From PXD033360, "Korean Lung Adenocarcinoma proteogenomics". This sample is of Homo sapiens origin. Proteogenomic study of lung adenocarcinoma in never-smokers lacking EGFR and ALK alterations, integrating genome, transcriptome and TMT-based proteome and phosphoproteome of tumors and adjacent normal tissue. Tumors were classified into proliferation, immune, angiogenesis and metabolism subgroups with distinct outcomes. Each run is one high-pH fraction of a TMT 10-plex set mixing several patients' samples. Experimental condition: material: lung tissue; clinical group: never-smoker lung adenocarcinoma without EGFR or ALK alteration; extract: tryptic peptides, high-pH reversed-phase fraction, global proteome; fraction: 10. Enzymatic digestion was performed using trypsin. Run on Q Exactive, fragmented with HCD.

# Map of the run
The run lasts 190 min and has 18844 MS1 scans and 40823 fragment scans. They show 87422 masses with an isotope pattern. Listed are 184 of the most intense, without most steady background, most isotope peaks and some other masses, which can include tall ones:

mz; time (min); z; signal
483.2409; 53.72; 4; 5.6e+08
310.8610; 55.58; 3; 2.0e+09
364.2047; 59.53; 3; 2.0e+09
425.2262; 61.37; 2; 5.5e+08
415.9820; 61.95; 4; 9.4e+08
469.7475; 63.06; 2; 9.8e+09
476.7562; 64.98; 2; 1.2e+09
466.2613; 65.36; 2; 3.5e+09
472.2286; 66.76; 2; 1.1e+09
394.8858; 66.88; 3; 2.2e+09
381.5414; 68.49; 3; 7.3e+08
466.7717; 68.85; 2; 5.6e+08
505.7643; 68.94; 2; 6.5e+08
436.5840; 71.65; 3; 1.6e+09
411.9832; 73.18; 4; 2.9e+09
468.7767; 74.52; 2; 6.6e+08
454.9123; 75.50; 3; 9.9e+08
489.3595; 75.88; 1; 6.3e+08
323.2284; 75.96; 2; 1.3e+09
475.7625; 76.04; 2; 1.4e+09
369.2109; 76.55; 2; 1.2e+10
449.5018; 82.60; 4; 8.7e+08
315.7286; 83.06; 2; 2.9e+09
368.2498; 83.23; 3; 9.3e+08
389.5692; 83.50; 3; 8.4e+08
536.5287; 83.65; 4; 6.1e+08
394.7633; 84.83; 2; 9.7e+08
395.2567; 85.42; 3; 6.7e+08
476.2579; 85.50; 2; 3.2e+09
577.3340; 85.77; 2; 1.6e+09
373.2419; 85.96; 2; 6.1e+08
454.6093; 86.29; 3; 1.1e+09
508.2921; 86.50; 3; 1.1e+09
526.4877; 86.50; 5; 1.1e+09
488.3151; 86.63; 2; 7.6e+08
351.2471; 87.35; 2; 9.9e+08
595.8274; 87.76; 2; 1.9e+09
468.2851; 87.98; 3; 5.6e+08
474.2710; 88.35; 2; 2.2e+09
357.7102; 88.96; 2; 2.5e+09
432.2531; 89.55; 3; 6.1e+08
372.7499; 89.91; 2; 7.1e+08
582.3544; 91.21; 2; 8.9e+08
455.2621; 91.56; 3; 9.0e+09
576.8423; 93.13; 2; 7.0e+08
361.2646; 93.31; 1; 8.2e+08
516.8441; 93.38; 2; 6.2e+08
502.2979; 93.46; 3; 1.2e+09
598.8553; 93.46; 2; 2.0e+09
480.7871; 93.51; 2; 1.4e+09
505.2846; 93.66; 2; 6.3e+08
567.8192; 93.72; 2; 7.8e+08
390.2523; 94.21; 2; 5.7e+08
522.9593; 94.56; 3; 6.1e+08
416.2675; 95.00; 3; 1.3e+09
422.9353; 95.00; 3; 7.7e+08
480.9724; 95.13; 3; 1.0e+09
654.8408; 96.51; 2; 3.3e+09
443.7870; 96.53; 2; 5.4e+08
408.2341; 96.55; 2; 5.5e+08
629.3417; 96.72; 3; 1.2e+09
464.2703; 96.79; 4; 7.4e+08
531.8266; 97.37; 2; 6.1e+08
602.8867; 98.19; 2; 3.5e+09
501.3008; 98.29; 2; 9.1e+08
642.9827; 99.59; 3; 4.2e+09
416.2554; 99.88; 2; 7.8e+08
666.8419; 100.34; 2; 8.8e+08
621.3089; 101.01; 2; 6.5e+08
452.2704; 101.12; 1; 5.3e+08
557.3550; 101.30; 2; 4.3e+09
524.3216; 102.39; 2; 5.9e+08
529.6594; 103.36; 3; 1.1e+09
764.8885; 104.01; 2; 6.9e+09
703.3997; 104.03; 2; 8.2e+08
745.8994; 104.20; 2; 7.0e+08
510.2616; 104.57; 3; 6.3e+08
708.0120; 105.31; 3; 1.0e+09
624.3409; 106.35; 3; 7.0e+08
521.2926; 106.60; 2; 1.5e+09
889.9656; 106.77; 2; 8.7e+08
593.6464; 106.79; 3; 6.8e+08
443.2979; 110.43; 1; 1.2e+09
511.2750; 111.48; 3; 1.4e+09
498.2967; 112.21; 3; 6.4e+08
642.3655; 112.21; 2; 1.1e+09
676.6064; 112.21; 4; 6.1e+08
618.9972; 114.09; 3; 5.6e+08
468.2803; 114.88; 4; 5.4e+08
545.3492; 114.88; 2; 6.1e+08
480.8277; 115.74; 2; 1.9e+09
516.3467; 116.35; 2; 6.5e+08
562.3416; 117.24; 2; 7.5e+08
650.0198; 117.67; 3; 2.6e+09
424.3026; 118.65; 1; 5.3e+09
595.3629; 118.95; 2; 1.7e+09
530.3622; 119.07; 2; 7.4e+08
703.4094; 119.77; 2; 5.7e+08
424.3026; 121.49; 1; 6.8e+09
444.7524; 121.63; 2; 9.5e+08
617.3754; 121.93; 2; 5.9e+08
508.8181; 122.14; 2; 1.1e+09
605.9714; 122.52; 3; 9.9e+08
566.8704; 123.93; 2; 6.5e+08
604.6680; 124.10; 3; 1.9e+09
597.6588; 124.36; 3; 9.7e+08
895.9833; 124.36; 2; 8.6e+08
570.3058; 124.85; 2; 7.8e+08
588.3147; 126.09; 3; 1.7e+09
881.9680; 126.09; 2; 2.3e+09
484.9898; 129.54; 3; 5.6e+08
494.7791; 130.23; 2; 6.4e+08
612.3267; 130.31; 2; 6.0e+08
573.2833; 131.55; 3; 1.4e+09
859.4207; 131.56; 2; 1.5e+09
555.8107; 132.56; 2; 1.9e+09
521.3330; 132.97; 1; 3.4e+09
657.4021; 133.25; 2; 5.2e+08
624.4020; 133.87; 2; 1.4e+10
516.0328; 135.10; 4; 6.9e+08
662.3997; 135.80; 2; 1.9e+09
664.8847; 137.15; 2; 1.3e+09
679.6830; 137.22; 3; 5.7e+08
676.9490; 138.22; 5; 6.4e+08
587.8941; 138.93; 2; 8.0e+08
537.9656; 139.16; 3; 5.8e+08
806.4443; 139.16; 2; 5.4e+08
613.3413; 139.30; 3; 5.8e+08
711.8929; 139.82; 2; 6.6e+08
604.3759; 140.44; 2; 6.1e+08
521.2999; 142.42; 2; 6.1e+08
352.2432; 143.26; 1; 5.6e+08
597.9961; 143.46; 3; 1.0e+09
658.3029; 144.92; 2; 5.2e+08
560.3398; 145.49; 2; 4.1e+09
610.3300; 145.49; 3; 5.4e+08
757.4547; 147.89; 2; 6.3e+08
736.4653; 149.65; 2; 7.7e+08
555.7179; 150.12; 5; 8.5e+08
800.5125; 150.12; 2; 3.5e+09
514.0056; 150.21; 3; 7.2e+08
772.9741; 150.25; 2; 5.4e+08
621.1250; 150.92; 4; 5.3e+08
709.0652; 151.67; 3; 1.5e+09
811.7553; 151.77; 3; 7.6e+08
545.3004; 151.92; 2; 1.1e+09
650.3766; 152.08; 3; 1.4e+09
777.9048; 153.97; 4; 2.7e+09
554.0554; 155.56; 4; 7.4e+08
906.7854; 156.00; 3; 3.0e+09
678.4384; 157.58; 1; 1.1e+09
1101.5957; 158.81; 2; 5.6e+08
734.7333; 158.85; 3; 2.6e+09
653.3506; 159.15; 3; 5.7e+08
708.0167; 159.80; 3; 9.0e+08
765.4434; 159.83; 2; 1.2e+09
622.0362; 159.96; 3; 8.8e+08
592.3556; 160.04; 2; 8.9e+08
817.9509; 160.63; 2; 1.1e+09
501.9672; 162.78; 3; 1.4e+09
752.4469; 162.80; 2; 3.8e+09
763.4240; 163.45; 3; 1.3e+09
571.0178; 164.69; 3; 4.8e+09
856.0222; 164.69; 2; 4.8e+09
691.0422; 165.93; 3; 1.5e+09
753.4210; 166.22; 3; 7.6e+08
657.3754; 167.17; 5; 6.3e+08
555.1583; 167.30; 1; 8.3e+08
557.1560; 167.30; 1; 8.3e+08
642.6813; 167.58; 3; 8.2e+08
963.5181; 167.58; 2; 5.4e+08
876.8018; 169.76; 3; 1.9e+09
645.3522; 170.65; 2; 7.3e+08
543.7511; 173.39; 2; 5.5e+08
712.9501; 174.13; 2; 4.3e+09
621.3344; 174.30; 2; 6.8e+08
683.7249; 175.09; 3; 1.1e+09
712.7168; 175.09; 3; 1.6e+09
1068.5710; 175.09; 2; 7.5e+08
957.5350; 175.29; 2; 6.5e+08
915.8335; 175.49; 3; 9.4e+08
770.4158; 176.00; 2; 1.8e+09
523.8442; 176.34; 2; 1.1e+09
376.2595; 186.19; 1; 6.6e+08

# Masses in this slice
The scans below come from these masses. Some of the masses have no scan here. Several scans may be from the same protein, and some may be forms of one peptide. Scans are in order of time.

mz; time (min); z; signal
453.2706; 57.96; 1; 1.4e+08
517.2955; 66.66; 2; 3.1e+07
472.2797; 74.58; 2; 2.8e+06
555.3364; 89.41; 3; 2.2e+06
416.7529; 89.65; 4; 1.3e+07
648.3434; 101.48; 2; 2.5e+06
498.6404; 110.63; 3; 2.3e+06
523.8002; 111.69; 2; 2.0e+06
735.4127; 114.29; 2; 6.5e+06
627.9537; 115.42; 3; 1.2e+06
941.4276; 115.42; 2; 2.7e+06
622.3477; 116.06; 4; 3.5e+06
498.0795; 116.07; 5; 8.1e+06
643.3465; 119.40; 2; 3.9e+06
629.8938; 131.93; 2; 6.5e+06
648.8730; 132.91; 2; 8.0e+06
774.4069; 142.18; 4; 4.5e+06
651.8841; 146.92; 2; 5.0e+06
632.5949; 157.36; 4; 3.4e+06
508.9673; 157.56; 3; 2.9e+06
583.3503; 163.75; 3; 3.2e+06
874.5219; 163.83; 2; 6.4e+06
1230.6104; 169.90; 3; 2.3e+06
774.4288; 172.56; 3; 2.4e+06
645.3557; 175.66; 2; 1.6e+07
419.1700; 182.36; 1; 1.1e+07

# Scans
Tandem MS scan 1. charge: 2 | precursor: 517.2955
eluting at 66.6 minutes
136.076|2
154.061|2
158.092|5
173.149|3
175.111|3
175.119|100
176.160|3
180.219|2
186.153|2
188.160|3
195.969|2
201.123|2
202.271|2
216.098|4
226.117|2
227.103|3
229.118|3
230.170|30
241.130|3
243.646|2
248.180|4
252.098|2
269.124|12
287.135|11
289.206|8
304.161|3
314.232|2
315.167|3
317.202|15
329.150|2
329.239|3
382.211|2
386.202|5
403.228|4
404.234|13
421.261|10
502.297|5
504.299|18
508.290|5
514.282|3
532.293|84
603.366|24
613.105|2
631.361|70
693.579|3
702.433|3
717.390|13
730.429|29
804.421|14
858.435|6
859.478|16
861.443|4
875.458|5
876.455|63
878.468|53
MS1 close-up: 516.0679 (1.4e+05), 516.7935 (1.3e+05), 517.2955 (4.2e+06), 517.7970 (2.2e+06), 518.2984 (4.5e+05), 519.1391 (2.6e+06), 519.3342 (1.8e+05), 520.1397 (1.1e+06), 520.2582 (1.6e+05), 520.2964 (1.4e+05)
First choice: [TMT6plex]-SSQVVER
How sure: 0.99
Not ruled out: n/a
Protein: Actin-related protein 2/3 complex subunit 4 (ARPC4, P59998)
Ion assignments: 158.092 is y1-NH3; 175.119 is y1; 201.123 is int VE-CO; 216.098 is int SQ; 229.118 is int VE; 230.170 is tag ion; 287.135 is y2-NH3; 289.206 is a1; 304.161 is y2; 315.167 is int SQV; 317.202 is b1; 386.202 is y3-NH3; 403.228 is y3; 404.234 is b2; 502.297 is y4; 504.299 is a3; 508.290 is precursor-H2O^2; 514.282 is b3-H2O; 532.293 is b3; 603.366 is a4; 631.361 is b4; 702.433 is a5; 717.390 is y6; 730.429 is b5; 859.478 is b6

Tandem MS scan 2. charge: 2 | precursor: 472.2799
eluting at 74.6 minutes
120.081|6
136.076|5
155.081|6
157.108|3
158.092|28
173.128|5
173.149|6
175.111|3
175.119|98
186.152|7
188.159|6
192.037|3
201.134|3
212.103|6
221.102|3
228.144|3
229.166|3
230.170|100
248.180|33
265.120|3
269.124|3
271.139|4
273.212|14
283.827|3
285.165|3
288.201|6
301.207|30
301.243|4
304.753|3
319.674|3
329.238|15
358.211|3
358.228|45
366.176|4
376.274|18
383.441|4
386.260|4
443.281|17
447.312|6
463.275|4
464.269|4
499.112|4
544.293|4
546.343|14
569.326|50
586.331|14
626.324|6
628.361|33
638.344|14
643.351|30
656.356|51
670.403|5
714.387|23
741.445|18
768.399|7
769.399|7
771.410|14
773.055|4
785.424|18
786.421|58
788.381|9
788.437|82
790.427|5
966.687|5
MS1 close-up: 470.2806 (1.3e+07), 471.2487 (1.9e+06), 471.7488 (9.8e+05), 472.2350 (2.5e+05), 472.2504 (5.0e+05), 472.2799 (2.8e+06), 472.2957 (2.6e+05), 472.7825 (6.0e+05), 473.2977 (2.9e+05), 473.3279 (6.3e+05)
First choice: [TMT6plex]-AGPNSLR
How sure: 0.55
Not ruled out: n/a
Protein: Fibulin-7 (FBLN7, Q53RD9), if the peptide is right
Ion assignments: 157.108 is y1-H2O; 158.092 is y1-NH3; 175.119 is y1; 230.170 is tag ion; 269.124 is int GPN; 273.212 is a1; 288.201 is y2; 301.207 is b1; 358.211 is y3-NH3; 358.228 is b2; 463.275 is precursor-H2O^2; 569.326 is b4; 586.331 is y5; 626.324 is y6-NH3; 628.361 is a5; 638.344 is b5-H2O; 643.351 is y6; 656.356 is b5

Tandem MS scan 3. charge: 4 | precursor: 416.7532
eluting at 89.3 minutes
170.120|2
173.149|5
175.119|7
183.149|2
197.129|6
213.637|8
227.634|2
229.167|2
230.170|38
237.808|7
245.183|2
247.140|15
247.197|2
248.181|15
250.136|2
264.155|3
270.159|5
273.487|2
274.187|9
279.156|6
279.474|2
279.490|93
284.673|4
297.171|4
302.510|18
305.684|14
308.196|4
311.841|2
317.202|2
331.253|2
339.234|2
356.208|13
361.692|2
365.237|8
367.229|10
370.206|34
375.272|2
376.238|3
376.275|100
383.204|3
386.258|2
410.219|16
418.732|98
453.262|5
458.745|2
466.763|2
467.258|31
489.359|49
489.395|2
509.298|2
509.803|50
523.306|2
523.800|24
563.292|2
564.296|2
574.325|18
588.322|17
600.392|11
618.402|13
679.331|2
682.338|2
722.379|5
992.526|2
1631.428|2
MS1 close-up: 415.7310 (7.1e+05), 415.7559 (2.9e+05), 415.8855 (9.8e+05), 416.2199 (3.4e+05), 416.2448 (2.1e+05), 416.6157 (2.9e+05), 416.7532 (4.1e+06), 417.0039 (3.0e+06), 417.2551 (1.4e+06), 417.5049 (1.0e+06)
First choice: [TMT6plex]-SHREPPLELK[TMT6plex]
How sure: 0.99
Not ruled out: n/a
Protein: Actin-related protein 2/3 complex subunit 2 (ARPC2, O15144)
Ion assignments: 227.634 is b2^2; 230.170 is tag ion; 245.183 is y2^2; 247.140 is b4^3; 279.490 is b5^3; 297.171 is b3-NH3^2; 305.684 is b3^2; 308.196 is int PPL; 311.841 is b6^3; 317.202 is b1; 361.692 is b4-NH3^2; 370.206 is b4^2; 376.275 is y1; 383.204 is int REP; 410.219 is b5-NH3^2; 418.732 is b5^2; 458.745 is b6-NH3^2; 467.258 is b6^2; 489.359 is y2; 523.800 is b7^2; 588.322 is b8^2; 600.392 is y3-H2O; 618.402 is y3; 722.379 is b4-NH3

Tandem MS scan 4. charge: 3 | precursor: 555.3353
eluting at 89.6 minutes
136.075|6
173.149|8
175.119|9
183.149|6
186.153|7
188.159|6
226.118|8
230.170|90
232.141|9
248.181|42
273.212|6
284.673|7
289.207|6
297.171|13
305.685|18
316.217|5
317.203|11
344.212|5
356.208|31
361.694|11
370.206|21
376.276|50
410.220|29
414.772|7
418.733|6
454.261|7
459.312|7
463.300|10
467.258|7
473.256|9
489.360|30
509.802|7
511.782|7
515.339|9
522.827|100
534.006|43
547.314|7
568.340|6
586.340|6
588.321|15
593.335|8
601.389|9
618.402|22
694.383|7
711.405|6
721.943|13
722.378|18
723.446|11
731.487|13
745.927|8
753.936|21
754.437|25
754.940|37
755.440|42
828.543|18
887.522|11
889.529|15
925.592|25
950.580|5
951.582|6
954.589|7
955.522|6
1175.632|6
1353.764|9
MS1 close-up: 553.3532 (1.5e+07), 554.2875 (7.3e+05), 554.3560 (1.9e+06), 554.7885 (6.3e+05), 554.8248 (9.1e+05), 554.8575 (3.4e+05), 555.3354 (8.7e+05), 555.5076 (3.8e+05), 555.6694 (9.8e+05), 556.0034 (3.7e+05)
The same neutral mass as scan 3, at another charge and at about the same time. Shared peaks include that scan's b3^2, b4^2, b5^2, b6^2, b8^2, y1, y2 and y3.
First choice: [TMT6plex]-SHREPPLELK[TMT6plex]
How sure: 0.99
Not ruled out: n/a
Protein: Actin-related protein 2/3 complex subunit 2 (ARPC2, O15144)
Ion assignments: 230.170 is tag ion; 289.207 is a1; 297.171 is b3-NH3^2; 305.685 is b3^2; 317.203 is b1; 361.694 is b4-NH3^2; 370.206 is b4^2; 376.276 is y1; 410.220 is b5-NH3^2; 414.772 is y5^2; 418.733 is b5^2; 454.261 is b2; 463.300 is y6^2; 467.258 is b6^2; 489.360 is y2; 588.321 is b8^2; 593.335 is b3-NH3; 618.402 is y3; 722.378 is b4-NH3; 731.487 is y4; 828.543 is y5; 925.592 is y6; 1175.632 is b8

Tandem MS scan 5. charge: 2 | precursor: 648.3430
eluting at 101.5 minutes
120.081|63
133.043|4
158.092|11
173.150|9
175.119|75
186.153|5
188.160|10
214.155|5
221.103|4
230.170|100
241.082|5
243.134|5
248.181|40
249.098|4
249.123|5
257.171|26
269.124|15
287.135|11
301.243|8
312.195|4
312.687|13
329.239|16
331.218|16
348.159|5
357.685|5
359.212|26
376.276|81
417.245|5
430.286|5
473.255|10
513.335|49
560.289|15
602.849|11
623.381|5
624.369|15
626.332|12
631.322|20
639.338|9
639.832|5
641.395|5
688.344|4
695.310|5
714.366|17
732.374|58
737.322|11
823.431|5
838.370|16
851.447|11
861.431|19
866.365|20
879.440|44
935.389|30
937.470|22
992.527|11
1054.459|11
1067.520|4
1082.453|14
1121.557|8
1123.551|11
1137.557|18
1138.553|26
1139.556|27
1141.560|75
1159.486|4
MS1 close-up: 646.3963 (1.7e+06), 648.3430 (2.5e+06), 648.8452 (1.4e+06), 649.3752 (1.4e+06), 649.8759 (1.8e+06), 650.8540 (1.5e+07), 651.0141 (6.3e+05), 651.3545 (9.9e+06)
First choice: [TMT6plex]-ENSATFIER
How sure: 0.99
Not ruled out: n/a
Protein: Rho guanine nucleotide exchange factor 38 (ARHGEF38, Q9NXL2)
Ion assignments: 120.081 is F immonium; 158.092 is y1-NH3; 175.119 is y1; 230.170 is tag ion; 287.135 is y2-NH3; 331.218 is a1; 359.212 is b1; 417.245 is y3; 473.255 is b2; 560.289 is b3; 631.322 is b4; 639.338 is precursor-H2O^2; 639.832 is precursor-NH3^2; 714.366 is b5-H2O; 732.374 is b5; 823.431 is y7; 851.447 is a6; 861.431 is b6-H2O; 879.440 is b6; 937.470 is y8; 992.527 is b7; 1121.557 is b8

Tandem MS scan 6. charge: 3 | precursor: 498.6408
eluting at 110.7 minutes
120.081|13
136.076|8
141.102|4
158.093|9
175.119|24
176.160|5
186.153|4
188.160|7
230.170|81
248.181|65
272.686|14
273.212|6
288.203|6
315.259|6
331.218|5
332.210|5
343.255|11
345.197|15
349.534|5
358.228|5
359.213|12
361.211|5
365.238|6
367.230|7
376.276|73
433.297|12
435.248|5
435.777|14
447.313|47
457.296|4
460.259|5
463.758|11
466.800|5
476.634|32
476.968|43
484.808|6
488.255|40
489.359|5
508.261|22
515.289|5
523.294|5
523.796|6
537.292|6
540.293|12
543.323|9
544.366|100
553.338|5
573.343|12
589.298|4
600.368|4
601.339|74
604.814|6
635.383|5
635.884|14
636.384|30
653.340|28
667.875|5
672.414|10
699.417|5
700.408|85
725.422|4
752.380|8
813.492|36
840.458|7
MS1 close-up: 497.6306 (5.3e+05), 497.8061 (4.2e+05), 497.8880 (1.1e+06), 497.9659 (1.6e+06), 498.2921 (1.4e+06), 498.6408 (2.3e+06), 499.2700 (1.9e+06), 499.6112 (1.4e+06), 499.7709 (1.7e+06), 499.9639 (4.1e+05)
First choice: [TMT6plex]-EELVLHPAK[TMT6plex]
How sure: 0.98
Not ruled out: n/a
Protein: Tyrosine-protein phosphatase non-receptor type 22 (PTPN22, Q9Y2R2)
Ion assignments: 230.170 is tag ion; 272.686 is y3^2; 331.218 is a1; 359.213 is b1; 376.276 is y1; 447.313 is y2; 460.259 is a2; 488.255 is b2; 544.366 is y3; 573.343 is a3; 601.339 is b3; 672.414 is a4; 700.408 is b4; 813.492 is b5

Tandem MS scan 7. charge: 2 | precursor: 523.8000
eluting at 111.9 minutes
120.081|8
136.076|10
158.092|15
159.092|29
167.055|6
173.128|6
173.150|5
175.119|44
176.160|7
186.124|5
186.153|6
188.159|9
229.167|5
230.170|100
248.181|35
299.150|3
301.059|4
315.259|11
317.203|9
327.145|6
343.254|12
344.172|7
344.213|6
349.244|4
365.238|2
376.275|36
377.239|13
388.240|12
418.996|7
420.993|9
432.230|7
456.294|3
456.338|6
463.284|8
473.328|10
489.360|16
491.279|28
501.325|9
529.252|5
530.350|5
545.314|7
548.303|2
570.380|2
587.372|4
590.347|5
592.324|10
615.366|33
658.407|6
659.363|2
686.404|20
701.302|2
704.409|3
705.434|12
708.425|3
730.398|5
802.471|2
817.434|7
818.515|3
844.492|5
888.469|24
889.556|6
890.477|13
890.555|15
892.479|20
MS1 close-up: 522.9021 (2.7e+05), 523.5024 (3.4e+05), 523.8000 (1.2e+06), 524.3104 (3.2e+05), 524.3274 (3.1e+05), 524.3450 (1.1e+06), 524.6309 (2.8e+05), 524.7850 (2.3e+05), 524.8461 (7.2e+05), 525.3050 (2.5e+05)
First choice: [TMT6plex]-SALNAWR
How sure: 0.99
Not ruled out: n/a
Protein: Fructose-bisphosphate aldolase C (ALDOC, P09972)
Ion assignments: 158.092 is y1-NH3; 159.092 is W immonium; 175.119 is y1; 230.170 is tag ion; 317.203 is b1; 344.172 is y2-NH3; 388.240 is b2; 473.328 is a3; 501.325 is b3; 529.252 is y4-NH3; 587.372 is a4; 615.366 is b4; 658.407 is a5; 659.363 is y5; 686.404 is b5; 730.398 is y6

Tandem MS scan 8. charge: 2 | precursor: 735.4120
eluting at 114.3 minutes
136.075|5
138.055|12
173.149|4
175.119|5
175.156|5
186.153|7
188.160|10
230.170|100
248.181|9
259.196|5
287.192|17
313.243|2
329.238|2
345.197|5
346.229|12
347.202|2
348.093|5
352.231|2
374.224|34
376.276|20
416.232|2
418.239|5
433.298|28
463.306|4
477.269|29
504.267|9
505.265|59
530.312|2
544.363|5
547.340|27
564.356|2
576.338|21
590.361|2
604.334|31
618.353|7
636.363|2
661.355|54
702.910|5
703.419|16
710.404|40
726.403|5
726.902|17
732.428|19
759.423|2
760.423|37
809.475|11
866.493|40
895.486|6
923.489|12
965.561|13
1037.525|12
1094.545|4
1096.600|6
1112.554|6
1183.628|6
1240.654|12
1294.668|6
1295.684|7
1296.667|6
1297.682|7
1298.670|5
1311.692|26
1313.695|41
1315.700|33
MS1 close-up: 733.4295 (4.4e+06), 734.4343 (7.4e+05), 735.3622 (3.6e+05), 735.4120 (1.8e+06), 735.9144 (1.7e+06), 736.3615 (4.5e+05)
First choice: [TMT6plex]-GSMVGVYNGK[TMT6plex]
How sure: 0.99
Not ruled out: n/a
Protein: Small ribosomal subunit protein uS19 (RPS15, P62841)
Ion assignments: 136.075 is Y immonium; 230.170 is tag ion; 259.196 is a1; 287.192 is b1; 346.229 is a2; 374.224 is b2; 376.276 is y1; 433.298 is y2; 477.269 is a3; 505.265 is b3; 530.312 is y3-NH3; 547.340 is y3; 576.338 is a4; 604.334 is b4; 661.355 is b5; 710.404 is y4; 726.403 is precursor-H2O^2; 726.902 is precursor-NH3^2; 732.428 is a6; 760.423 is b6; 809.475 is y5; 866.493 is y6; 895.486 is a7; 923.489 is b7; 965.561 is y7; 1037.525 is b8; 1094.545 is b9; 1096.600 is y8; 1183.628 is y9

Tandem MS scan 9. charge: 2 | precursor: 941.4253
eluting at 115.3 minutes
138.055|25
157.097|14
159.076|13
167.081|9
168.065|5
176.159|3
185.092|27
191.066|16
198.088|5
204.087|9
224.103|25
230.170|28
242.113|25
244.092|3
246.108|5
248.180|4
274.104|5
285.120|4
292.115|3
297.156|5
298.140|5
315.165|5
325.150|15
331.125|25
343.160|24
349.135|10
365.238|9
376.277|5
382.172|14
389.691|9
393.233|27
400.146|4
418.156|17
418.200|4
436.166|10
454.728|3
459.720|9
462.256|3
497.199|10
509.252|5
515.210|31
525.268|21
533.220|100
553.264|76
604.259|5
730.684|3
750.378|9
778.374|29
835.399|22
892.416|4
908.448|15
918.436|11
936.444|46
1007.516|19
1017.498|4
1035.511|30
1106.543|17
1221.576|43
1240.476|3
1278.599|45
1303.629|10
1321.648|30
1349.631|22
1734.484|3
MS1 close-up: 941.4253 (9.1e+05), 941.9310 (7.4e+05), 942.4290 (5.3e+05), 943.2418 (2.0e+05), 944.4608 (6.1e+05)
First choice: [TMT6plex]-YC[Carbamidomethyl]PQGTVADGAPSGTGD
How sure: 0.99
Not ruled out: n/a
Protein: Calponin-2 (CNN2, Q99439)
Ion assignments: 157.097 is int PS-CO; 159.076 is int GT; 167.081 is int PS-H2O; 185.092 is int PS; 191.066 is y2; 224.103 is int PSG-H2O; 230.170 is tag ion; 242.113 is int PSG; 244.092 is int ADG; 246.108 is int SGT; 274.104 is y3-H2O; 292.115 is y3; 331.125 is y4-H2O; 343.160 is int VADG; 349.135 is y4; 365.238 is a1; 393.233 is b1; 418.156 is y5-H2O; 436.166 is y5; 515.210 is y6-H2O; 525.268 is a2; 533.220 is y6; 553.264 is b2; 604.259 is y7; 750.378 is a4; 778.374 is b4; 835.399 is b5; 908.448 is a6; 918.436 is b6-H2O; 936.444 is b6; 1007.516 is a7; 1017.498 is b7-H2O; 1035.511 is b7; 1106.543 is b8; 1221.576 is b9; 1278.599 is b10; 1321.648 is a11; 1349.631 is b11

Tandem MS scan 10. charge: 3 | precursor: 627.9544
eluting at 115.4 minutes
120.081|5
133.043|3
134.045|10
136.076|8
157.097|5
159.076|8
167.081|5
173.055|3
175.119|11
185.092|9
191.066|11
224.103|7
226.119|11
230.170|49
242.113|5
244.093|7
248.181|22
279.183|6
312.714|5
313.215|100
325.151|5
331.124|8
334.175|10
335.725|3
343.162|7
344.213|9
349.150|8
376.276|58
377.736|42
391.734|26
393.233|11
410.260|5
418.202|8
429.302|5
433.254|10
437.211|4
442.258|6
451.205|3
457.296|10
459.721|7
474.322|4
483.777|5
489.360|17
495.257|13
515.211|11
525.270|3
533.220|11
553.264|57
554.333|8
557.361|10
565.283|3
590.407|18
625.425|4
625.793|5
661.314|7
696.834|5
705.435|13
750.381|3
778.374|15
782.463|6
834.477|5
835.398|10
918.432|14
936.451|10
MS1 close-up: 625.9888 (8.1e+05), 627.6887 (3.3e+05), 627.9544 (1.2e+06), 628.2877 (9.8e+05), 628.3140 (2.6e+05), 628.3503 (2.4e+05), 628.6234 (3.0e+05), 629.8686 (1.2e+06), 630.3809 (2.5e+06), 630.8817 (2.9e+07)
Same neutral mass as scan 9, at another charge and at about the same time. Shared peaks include that scan's b1, b2, b4, b5, b6, y2 and y6.
First choice: [TMT6plex]-YC[Carbamidomethyl]PQGTVADGAPSGTGD
How sure: 0.99
Not ruled out: n/a
Protein: Calponin-2 (CNN2, Q99439)
Ion assignments: 133.043 is C(cam) immonium; 134.045 is y1; 136.076 is Y immonium; 173.055 is y2-H2O; 191.066 is y2; 224.103 is int PSG-H2O; 226.119 is int GAP; 230.170 is tag ion; 242.113 is int PSG; 244.093 is int ADG; 331.124 is y4-H2O; 343.162 is int VADG; 393.233 is b1; 515.211 is y6-H2O; 525.270 is a2; 533.220 is y6; 553.264 is b2; 750.381 is a4; 778.374 is b4; 835.398 is b5; 918.432 is b6-H2O; 936.451 is b6

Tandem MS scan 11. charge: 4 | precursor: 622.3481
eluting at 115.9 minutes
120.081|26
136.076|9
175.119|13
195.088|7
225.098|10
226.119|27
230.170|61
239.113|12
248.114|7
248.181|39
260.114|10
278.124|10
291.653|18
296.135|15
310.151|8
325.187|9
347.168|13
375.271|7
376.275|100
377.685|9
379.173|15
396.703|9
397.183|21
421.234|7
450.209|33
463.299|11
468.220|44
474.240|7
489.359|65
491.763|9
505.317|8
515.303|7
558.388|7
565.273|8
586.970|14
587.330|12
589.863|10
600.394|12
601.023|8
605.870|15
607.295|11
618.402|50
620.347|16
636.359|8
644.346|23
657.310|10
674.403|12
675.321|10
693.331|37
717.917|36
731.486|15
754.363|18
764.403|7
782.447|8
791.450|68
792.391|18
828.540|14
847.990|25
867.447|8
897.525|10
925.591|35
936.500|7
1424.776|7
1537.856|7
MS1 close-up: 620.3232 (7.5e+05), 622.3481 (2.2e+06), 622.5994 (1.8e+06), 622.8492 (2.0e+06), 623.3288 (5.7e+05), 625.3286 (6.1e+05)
Compared with scan 4, the neutral mass is about 822.38 Da heavier. Shared peaks include scan 4's y1, y2, y3, y4, y5, y6 and y6^2.
First choice: ASHTAPQVLFSHREPPLELK[TMT6plex]
How sure: 0.99
Not ruled out: n/a
Protein: Actin-related protein 2/3 complex subunit 2 (ARPC2, O15144)
Ion assignments: 120.081 is F immonium; 225.098 is int SH; 226.119 is int PQ; 230.170 is tag ion; 239.113 is int HT; 278.124 is b3-H2O; 296.135 is b3; 310.151 is int HTA; 325.187 is int PQV; 347.168 is b7^2; 376.275 is y1; 379.173 is b4-H2O; 396.703 is b8^2; 397.183 is b4; 450.209 is b5-H2O; 463.299 is y6^2; 468.220 is b5; 489.359 is y2; 565.273 is b6; 600.394 is y3-H2O; 605.870 is y8^2; 618.402 is y3; 674.403 is y9^2; 675.321 is b7-H2O; 693.331 is b7; 717.917 is y10^2; 731.486 is y4; 782.447 is y11-H2O^2; 791.450 is y11^2; 828.540 is y5; 847.990 is y12^2; 897.525 is y13^2; 925.591 is y6

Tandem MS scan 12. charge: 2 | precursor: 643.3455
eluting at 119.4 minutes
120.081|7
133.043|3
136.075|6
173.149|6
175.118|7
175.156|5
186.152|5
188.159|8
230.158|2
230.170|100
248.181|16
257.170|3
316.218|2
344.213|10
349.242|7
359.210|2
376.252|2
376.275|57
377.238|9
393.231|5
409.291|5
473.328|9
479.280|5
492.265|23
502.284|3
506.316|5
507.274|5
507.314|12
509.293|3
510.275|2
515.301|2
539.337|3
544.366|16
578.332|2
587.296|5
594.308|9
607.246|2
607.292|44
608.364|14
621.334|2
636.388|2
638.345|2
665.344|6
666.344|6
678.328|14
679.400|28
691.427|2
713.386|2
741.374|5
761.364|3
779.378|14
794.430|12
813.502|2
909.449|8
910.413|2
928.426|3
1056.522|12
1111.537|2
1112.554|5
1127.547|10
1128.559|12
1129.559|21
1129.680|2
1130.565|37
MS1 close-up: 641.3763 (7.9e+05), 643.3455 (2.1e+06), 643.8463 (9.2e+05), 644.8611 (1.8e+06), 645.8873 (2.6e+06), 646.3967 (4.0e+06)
First choice: [TMT6plex]-FDDATMK[TMT6plex]
How sure: 0.99
Not ruled out: n/a
Protein: Calponin-2 (CNN2, Q99439)
Ion assignments: 120.081 is F immonium; 230.170 is tag ion; 349.242 is a1; 376.275 is y1; 377.238 is b1; 492.265 is b2; 507.314 is y2; 607.292 is b3; 608.364 is y3; 678.328 is b4; 679.400 is y4; 761.364 is b5-H2O; 779.378 is b5; 794.430 is y5; 909.449 is y6; 910.413 is b6

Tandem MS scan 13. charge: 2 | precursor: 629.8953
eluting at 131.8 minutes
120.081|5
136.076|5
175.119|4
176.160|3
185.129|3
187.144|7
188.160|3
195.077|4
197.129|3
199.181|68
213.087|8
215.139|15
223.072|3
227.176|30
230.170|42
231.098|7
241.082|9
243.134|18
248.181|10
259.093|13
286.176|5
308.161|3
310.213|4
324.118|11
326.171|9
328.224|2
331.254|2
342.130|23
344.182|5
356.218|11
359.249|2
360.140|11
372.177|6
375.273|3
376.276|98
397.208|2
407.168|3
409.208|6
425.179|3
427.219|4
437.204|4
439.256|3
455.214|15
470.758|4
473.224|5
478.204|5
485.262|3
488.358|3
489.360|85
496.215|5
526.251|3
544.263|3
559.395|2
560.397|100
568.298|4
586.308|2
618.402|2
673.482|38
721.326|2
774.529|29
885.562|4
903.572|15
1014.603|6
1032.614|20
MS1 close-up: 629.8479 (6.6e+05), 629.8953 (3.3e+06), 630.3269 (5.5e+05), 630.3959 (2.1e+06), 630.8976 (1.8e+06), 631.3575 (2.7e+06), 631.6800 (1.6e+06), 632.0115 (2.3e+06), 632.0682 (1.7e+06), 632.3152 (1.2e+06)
First choice: IIEETLALK[TMT6plex]
How sure: 0.99
Not ruled out: n/a
Protein: Actin-related protein 2/3 complex subunit 2 (ARPC2, O15144)
Ion assignments: 185.129 is int LA; 187.144 is int TL-CO; 197.129 is int TL-H2O; 199.181 is a2; 213.087 is int ET-H2O; 215.139 is int TL; 227.176 is b2; 230.170 is tag ion; 231.098 is int ET; 241.082 is int EE-H2O; 243.134 is int IE; 259.093 is int EE; 286.176 is int TLA; 326.171 is int ETL-H2O; 328.224 is a3; 342.130 is int EET-H2O; 344.182 is int ETL; 356.218 is b3; 359.249 is y1-NH3; 360.140 is int EET; 372.177 is int IEE; 376.276 is y1; 473.224 is int IEET; 485.262 is b4; 489.360 is y2; 560.397 is y3; 568.298 is b5-H2O; 586.308 is b5; 673.482 is y4; 774.529 is y5; 885.562 is y6-H2O; 903.572 is y6; 1014.603 is y7-H2O; 1032.614 is y7

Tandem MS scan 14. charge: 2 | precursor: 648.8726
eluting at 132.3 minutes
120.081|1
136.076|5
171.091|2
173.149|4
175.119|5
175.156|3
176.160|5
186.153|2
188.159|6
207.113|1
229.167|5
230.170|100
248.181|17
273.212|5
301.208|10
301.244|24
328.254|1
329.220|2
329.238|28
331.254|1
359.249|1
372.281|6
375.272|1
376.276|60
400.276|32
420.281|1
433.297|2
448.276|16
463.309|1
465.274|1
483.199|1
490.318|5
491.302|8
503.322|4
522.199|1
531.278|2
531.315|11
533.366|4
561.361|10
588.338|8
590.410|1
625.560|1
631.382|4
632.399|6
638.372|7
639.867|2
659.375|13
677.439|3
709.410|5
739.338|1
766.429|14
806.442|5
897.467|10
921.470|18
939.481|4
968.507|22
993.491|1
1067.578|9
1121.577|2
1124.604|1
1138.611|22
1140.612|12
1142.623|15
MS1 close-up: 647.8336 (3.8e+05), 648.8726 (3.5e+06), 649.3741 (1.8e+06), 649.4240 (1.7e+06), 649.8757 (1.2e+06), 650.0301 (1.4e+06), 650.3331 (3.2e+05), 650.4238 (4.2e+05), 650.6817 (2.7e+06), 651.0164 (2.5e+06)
First choice: [TMT6plex]-VAMGAFDK[TMT6plex]
How sure: 0.99
Not ruled out: n/a
Protein: Medium-chain specific acyl-CoA dehydrogenase, mitochondrial (ACADM, P11310)
Ion assignments: 120.081 is F immonium; 230.170 is tag ion; 301.244 is a1; 329.238 is b1; 359.249 is y1-NH3; 372.281 is a2; 376.276 is y1; 400.276 is b2; 491.302 is y2; 503.322 is a3; 531.315 is b3; 588.338 is b4; 631.382 is a5; 638.372 is y3; 639.867 is precursor-H2O^2; 659.375 is b5; 709.410 is y4; 766.429 is y5; 806.442 is b6; 897.467 is y6; 921.470 is b7; 968.507 is y7

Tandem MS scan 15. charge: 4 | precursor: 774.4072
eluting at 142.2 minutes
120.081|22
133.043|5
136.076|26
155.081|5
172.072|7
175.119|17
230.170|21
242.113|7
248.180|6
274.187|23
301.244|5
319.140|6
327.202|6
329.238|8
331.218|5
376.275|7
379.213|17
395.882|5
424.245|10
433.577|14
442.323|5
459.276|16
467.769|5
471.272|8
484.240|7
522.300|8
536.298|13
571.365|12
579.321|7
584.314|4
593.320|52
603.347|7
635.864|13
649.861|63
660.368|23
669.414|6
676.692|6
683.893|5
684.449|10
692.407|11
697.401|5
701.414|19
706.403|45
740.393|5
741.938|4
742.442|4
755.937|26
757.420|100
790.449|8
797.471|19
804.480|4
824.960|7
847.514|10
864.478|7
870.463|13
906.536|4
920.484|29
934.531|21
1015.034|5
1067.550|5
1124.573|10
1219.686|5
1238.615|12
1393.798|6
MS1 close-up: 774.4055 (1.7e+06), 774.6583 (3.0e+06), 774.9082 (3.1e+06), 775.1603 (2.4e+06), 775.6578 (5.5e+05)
First choice: [TMT6plex]-TQPLQHHNLLVC[Carbamidomethyl]SVNGFYPGSIEVR
How sure: 0.99
Not ruled out: n/a
Protein: HLA class II histocompatibility antigen, DR beta 4 chain (HLA-DRB4, P13762)
Ion assignments: 120.081 is F immonium; 133.043 is C(cam) immonium; 136.076 is Y immonium; 155.081 is int PG; 172.072 is int NG; 175.119 is y1; 230.170 is tag ion; 242.113 is int PGS; 274.187 is y2; 319.140 is int NGF; 331.218 is b1; 379.213 is y7^2; 395.882 is b8^3; 433.577 is b9^3; 459.276 is b2; 467.769 is b6^2; 471.272 is b10^3; 484.240 is int PGSIE; 536.298 is b7^2; 584.314 is b8-H2O^2; 593.320 is b8^2; 603.347 is y5; 649.861 is b9^2; 660.368 is y6; 669.414 is b4; 676.692 is b16^3; 697.401 is b10-H2O^2; 706.403 is b10^2; 740.393 is y7-NH3; 755.937 is b11^2; 757.420 is y7; 797.471 is b5; 870.463 is b13-H2O^2; 906.536 is a6; 920.484 is y8; 934.531 is b6; 1067.550 is y9; 1124.573 is y10; 1238.615 is y11; 1393.798 is b10-H2O

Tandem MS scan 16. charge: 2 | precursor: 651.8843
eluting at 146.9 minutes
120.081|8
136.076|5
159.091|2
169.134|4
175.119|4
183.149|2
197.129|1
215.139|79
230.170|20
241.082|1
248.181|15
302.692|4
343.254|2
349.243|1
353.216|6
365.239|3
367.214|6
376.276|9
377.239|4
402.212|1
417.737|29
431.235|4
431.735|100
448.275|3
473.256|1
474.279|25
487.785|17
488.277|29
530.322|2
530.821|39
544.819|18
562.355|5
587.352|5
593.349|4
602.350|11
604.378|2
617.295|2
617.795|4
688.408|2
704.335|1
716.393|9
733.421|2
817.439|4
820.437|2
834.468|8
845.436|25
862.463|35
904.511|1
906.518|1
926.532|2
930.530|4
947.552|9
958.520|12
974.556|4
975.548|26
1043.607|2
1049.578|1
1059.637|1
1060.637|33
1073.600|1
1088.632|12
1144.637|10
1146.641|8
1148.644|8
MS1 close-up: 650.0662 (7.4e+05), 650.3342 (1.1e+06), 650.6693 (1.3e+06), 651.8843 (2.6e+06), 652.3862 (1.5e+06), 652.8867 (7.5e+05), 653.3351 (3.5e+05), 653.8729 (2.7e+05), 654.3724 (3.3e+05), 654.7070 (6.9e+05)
First choice: [TMT6plex]-FAREEIIPV
How sure: 0.99
Not ruled out: n/a
Protein: Medium-chain specific acyl-CoA dehydrogenase, mitochondrial (ACADM, P11310)
Ion assignments: 120.081 is F immonium; 197.129 is y2-H2O; 215.139 is y2; 230.170 is tag ion; 349.243 is a1; 367.214 is b4^2; 377.239 is b1; 431.735 is b5^2; 448.275 is b2; 488.277 is b6^2; 544.819 is b7^2; 587.352 is b3-NH3; 593.349 is b8^2; 604.378 is b3; 716.393 is b4-NH3; 733.421 is b4; 834.468 is a5; 845.436 is b5-NH3; 862.463 is b5; 926.532 is y8; 947.552 is a6; 958.520 is b6-NH3; 975.548 is b6; 1060.637 is a7; 1088.632 is b7

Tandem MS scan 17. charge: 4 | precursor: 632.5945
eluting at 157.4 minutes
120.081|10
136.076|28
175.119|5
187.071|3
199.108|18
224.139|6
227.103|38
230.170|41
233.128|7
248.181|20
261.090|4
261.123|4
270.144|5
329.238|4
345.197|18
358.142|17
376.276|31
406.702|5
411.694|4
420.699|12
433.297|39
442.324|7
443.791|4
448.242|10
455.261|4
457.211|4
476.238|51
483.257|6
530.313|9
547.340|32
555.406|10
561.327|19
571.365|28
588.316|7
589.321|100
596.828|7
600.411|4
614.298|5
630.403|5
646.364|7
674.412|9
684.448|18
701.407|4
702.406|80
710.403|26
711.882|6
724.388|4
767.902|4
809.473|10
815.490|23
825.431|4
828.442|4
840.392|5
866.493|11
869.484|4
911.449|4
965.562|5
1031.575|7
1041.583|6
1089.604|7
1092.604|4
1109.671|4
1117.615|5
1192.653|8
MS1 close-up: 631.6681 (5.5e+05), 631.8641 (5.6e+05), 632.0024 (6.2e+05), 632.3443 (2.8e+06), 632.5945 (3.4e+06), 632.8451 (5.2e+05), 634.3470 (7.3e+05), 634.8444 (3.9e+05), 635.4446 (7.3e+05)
First choice: [TMT6plex]-DMIILPEM[Oxidation]VGSMVGVYNGK[TMT6plex]
How sure: 0.45
Not ruled out: [TMT6plex]-DMIILPEMVGSM[Oxidation]VGVYNGK[TMT6plex] (confidence 0.45)
Too few site-determining ions to place the modification firmly.
Protein: Small ribosomal subunit protein uS19 (RPS15, P62841)
Ion assignments (top candidate): 136.076 is Y immonium; 199.108 is int PE-CO; 227.103 is int PE; 230.170 is tag ion; 345.197 is b1; 376.276 is y1; 433.297 is y2; 448.242 is a2; 476.238 is b2; 530.313 is y3-NH3; 547.340 is y3; 561.327 is a3; 589.321 is b3; 674.412 is a4; 702.406 is b4; 710.403 is y4; 809.473 is y5; 815.490 is b5; 866.493 is y6; 965.562 is y7; 1041.583 is b7

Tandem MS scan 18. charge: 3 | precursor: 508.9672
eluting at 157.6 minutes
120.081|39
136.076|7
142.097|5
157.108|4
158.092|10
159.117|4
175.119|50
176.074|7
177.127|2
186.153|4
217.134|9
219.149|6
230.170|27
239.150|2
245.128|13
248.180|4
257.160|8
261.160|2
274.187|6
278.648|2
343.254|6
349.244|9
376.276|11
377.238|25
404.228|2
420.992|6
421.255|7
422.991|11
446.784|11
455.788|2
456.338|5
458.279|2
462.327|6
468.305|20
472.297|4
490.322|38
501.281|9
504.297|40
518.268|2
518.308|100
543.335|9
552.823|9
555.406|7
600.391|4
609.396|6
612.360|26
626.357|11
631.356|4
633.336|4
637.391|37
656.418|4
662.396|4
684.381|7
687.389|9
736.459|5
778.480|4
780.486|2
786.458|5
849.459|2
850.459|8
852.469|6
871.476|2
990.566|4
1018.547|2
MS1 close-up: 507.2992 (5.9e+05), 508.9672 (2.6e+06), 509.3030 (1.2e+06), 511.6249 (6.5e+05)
First choice: [TMT6plex]-FLFVRDPFVR
How sure: 0.99
Not ruled out: n/a
Protein: Carbohydrate sulfotransferase 12 (CHST12, Q9NRB3)
Ion assignments: 120.081 is F immonium; 157.108 is y1-H2O; 158.092 is y1-NH3; 175.119 is y1; 217.134 is int PF-CO; 230.170 is tag ion; 245.128 is int PF; 257.160 is y2-NH3; 261.160 is int LF; 274.187 is y2; 349.244 is a1; 377.238 is b1; 404.228 is y3-NH3; 421.255 is y3; 446.784 is b5^2; 462.327 is a2; 490.322 is b2; 501.281 is y4-NH3; 504.297 is b6^2; 518.268 is int FVRD; 518.308 is y4; 552.823 is b7^2; 609.396 is a3; 626.357 is b8^2; 633.336 is y5; 637.391 is b3; 736.459 is b4; 871.476 is y7-NH3; 990.566 is b6-NH3; 1018.547 is y8-NH3

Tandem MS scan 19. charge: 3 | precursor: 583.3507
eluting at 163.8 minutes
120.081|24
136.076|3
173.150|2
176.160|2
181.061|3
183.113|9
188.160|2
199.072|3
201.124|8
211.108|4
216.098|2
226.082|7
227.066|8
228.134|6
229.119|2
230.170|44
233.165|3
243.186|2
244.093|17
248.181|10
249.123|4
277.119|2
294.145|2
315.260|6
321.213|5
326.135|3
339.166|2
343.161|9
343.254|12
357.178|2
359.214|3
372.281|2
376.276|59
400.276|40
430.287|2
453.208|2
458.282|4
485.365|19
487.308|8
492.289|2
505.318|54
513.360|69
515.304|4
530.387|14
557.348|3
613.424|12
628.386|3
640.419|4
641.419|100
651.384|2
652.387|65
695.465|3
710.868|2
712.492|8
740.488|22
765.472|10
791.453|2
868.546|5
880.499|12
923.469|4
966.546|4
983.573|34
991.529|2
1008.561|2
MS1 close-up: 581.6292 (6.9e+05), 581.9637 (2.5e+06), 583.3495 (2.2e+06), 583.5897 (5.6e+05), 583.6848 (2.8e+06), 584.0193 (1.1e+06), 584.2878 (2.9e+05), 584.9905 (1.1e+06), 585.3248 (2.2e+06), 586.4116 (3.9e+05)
First choice: [TMT6plex]-LGIQVQDIFEK[TMT6plex]
How sure: 0.99
Not ruled out: n/a
Protein: Isoform Sp100-C of Nuclear autoantigen Sp-100 (SP100, P23497-4)
Ion assignments: 120.081 is F immonium; 201.124 is int DI-CO; 216.098 is int QD-CO; 228.134 is int QV; 229.119 is int DI; 230.170 is tag ion; 244.093 is int QD; 249.123 is int FE-CO; 277.119 is int FE; 315.260 is a1; 343.161 is int VQD; 343.254 is b1; 357.178 is int QDI; 372.281 is a2; 376.276 is y1; 400.276 is b2; 485.365 is a3; 487.308 is y2-H2O; 505.318 is y2; 513.360 is b3; 613.424 is a4; 641.419 is b4; 652.387 is y3; 712.492 is a5; 740.488 is b5; 765.472 is y4; 868.546 is b6; 880.499 is y5; 966.546 is b7-NH3; 983.573 is b7; 991.529 is y6-NH3; 1008.561 is y6

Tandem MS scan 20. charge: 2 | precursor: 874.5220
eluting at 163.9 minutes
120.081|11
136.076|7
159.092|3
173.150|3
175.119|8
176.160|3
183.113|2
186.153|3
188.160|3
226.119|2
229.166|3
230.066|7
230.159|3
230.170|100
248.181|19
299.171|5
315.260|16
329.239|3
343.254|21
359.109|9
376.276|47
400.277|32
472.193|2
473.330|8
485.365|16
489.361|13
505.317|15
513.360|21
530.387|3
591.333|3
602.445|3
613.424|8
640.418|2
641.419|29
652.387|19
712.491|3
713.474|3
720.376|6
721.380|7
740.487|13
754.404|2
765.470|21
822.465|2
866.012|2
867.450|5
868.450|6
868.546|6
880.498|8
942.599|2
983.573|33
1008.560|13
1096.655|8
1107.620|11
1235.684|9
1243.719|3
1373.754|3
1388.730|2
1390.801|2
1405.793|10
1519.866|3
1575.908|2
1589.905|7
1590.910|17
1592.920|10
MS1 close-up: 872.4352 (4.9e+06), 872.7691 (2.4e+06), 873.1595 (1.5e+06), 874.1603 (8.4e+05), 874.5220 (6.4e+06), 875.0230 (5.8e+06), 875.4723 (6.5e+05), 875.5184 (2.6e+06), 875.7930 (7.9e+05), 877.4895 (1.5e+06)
Same neutral mass as scan 19, in a different charge state and at about the same time. Shared peaks include scan 19's b6, b7, y1, y2, y3, y4, y5 and y6.
First choice: [TMT6plex]-LGIQVQDIFEK[TMT6plex]
How sure: 0.99
Not ruled out: n/a
Protein: Isoform Sp100-C of Nuclear autoantigen Sp-100 (SP100, P23497-4)
Ion assignments: 120.081 is F immonium; 230.170 is tag ion; 299.171 is int GIQ; 315.260 is a1; 343.254 is b1; 376.276 is y1; 400.277 is b2; 485.365 is a3; 505.317 is y2; 513.360 is b3; 613.424 is a4; 641.419 is b4; 652.387 is y3; 712.491 is a5; 740.487 is b5; 765.470 is y4; 866.012 is precursor-NH3^2; 868.546 is b6; 880.498 is y5; 983.573 is b7; 1008.560 is y6; 1096.655 is b8; 1107.620 is y7; 1235.684 is y8; 1243.719 is b9; 1405.793 is y10

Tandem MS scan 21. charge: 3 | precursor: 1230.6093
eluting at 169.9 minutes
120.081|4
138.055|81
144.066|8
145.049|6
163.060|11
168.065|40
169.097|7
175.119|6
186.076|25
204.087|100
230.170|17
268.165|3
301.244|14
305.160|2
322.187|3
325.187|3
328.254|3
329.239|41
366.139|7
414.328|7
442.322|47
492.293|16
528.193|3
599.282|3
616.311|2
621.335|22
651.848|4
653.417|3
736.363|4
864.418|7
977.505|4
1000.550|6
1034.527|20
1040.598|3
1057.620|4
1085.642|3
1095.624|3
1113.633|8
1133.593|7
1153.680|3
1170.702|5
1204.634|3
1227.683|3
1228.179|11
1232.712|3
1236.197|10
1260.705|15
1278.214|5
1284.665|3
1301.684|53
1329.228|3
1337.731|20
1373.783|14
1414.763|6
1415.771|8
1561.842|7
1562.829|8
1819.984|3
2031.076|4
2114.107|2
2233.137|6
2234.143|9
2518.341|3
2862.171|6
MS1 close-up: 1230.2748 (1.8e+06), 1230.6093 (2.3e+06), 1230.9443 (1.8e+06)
First choice: [TMT6plex]-VLPN[Glycan:HexNAc2Hex5]GSLFLPAVGIQDEGIFR with an M+2 precursor
How sure: 0.90
Not ruled out: n/a
Protein: Advanced glycosylation end product-specific receptor (AGER, Q15109)
Ion assignments: 120.081 is F immonium; 138.055 is ox HexNAc fragment; 144.066 is ox HexNAc fragment; 168.065 is ox HexNAc-2H2O; 169.097 is int PA; 175.119 is y1; 186.076 is ox HexNAc-H2O; 204.087 is ox HexNAc; 230.170 is tag ion; 268.165 is int PAV; 301.244 is a1; 305.160 is y2-NH3; 322.187 is y2; 325.187 is int LPN; 329.239 is b1; 366.139 is ox HexHexNAc; 414.328 is a2; 442.322 is b2; 492.293 is y4; 528.193 is ox Hex2HexNAc; 616.311 is int PNGSLF; 621.335 is y5; 653.417 is b4; 736.363 is y6; 864.418 is y7; 977.505 is y8; 1034.527 is y9; 1040.598 is b8-NH3; 1057.620 is b8; 1133.593 is y10; 1153.680 is b9-NH3; 1170.702 is b9; 1204.634 is y11; 1236.197 is Y0^2; 1284.665 is y12-NH3; 1301.684 is y12; 1337.731 is Y1^2; 1414.763 is y13; 1415.771 is y13 M+1; 1561.842 is y14

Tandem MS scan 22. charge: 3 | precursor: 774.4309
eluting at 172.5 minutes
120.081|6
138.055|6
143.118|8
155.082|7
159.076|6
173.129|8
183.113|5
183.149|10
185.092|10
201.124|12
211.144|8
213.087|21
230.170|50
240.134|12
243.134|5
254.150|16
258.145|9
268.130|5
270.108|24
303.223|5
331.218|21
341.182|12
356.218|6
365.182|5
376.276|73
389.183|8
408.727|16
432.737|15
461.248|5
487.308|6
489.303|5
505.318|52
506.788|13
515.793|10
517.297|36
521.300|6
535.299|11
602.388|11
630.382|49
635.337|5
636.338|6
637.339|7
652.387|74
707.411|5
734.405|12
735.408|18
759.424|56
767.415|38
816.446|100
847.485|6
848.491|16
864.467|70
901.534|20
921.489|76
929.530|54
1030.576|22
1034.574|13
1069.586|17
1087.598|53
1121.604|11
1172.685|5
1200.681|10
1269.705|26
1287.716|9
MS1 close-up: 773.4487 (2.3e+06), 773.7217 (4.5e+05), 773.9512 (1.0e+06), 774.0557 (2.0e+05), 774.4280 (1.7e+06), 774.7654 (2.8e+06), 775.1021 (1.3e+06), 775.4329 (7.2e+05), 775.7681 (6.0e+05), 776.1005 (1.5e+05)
First choice: [TMT6plex]-TWIEGLTGLSIGPDFQ[Deamidated]K[TMT6plex]
How sure: 0.99
Not ruled out: n/a
Protein: Calponin-2 (CNN2, Q99439)
Ion assignments: 120.081 is F immonium; 155.082 is int GP; 159.076 is int TG; 173.129 is int LS-CO; 183.113 is int LS-H2O; 185.092 is int PD-CO; 201.124 is int LS; 213.087 is int PD; 230.170 is tag ion; 240.134 is int GLS-H2O; 243.134 is int IE; 258.145 is int GLS; 270.108 is int GPD; 303.223 is a1; 331.218 is b1; 376.276 is y1; 432.737 is y5^2; 461.248 is y6^2; 487.308 is y2-H2O; 489.303 is a2; 505.318 is y2; 517.297 is b2; 602.388 is a3; 630.382 is b3; 652.387 is y3; 759.424 is b4; 767.415 is y4; 816.446 is b5; 864.467 is y5; 901.534 is a6; 921.489 is y6; 929.530 is b6; 1030.576 is b7; 1034.574 is y7; 1069.586 is b8-H2O; 1087.598 is b8; 1121.604 is y8; 1172.685 is a9; 1200.681 is b9; 1269.705 is b10-H2O; 1287.716 is b10

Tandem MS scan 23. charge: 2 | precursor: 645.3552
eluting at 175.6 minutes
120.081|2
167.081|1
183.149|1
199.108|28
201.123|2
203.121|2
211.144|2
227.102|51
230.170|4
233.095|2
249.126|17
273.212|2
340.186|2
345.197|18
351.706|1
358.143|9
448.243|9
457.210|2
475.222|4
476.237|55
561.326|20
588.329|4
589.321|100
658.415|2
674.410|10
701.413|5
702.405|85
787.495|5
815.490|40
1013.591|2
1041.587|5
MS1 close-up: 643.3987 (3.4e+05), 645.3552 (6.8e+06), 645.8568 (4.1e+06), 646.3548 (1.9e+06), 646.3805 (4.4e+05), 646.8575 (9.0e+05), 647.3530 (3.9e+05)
First choice: [TMT6plex]-DMIILPEMV
How sure: 0.99
Not ruled out: n/a
Protein: Small ribosomal subunit protein uS19 (RPS15, P62841)
Ion assignments: 183.149 is int LP-CO; 199.108 is int PE-CO; 211.144 is int LP; 227.102 is int PE; 230.170 is tag ion; 249.126 is y2; 340.186 is int LPE; 345.197 is b1; 358.143 is int PEM; 448.243 is a2; 457.210 is y4-H2O; 475.222 is y4; 476.237 is b2; 561.326 is a3; 589.321 is b3; 674.410 is a4; 702.405 is b4; 787.495 is a5; 815.490 is b5; 1013.591 is a7; 1041.587 is b7

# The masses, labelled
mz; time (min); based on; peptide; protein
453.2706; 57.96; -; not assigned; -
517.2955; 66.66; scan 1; [TMT6plex]-SSQVVER; ARPC4
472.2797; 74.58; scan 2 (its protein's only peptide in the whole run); [TMT6plex]-AGPNSLR (uncertain); FBLN7, if the peptide is right (rests on one peptide)
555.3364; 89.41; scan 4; [TMT6plex]-SHREPPLELK[TMT6plex]; ARPC2
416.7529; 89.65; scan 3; [TMT6plex]-SHREPPLELK[TMT6plex]; ARPC2
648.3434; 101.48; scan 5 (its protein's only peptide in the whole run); [TMT6plex]-ENSATFIER; ARHGEF38 (rests on one peptide)
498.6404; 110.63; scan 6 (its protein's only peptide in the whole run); [TMT6plex]-EELVLHPAK[TMT6plex]; PTPN22 (rests on one peptide)
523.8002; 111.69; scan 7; [TMT6plex]-SALNAWR; ALDOC
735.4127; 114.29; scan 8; [TMT6plex]-GSMVGVYNGK[TMT6plex]; RPS15
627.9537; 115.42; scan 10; [TMT6plex]-YC[Carbamidomethyl]PQGTVADGAPSGTGD; CNN2
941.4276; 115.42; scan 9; [TMT6plex]-YC[Carbamidomethyl]PQGTVADGAPSGTGD; CNN2
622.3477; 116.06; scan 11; ASHTAPQVLFSHREPPLELK[TMT6plex]; ARPC2
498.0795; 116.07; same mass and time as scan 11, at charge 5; ASHTAPQVLFSHREPPLELK[TMT6plex]; ARPC2
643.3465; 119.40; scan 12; [TMT6plex]-FDDATMK[TMT6plex]; CNN2
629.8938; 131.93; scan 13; IIEETLALK[TMT6plex]; ARPC2
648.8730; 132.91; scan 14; [TMT6plex]-VAMGAFDK[TMT6plex]; ACADM
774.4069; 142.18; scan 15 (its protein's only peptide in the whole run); [TMT6plex]-TQPLQHHNLLVC[Carbamidomethyl]SVNGFYPGSIEVR; HLA-DRB4 (rests on one peptide)
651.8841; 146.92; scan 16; [TMT6plex]-FAREEIIPV; ACADM
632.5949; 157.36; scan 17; [TMT6plex]-DMIILPEM[Oxidation]VGSMVGVYNGK[TMT6plex] (site uncertain); RPS15
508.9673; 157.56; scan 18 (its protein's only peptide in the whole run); [TMT6plex]-FLFVRDPFVR; CHST12 (rests on one peptide)
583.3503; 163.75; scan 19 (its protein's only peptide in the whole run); [TMT6plex]-LGIQVQDIFEK[TMT6plex]; SP100 (rests on one peptide)
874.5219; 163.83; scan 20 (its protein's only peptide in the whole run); [TMT6plex]-LGIQVQDIFEK[TMT6plex]; SP100 (rests on one peptide)
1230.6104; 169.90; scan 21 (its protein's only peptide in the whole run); [TMT6plex]-VLPN[Glycan:HexNAc2Hex5]GSLFLPAVGIQDEGIFR with an M+2 precursor; AGER (rests on one peptide)
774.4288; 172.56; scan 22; [TMT6plex]-TWIEGLTGLSIGPDFQ[Deamidated]K[TMT6plex]; CNN2
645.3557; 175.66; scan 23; [TMT6plex]-DMIILPEMV; RPS15
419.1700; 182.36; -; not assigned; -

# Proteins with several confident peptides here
- Scans 3, 4, 11 and 13: 3 peptides of Actin-related protein 2/3 complex subunit 2 (ARPC2, O15144). These scans cover residues 10-18 and 191-210 of its 300 residues.
- Scans 8, 17 and 23: 3 peptides of Small ribosomal subunit protein uS19 (RPS15, P62841). These scans cover residues 82-100 of its 145 residues.
- Scans 9, 10, 12 and 22: 3 peptides of Calponin-2 (CNN2, Q99439). These scans cover residues 36-52, 154-160 and 273-289 of its 309 residues.
- Scans 14 and 16: 2 peptides of Medium-chain specific acyl-CoA dehydrogenase, mitochondrial (ACADM, P11310). These scans cover residues 55-63 and 272-279 of its 421 residues.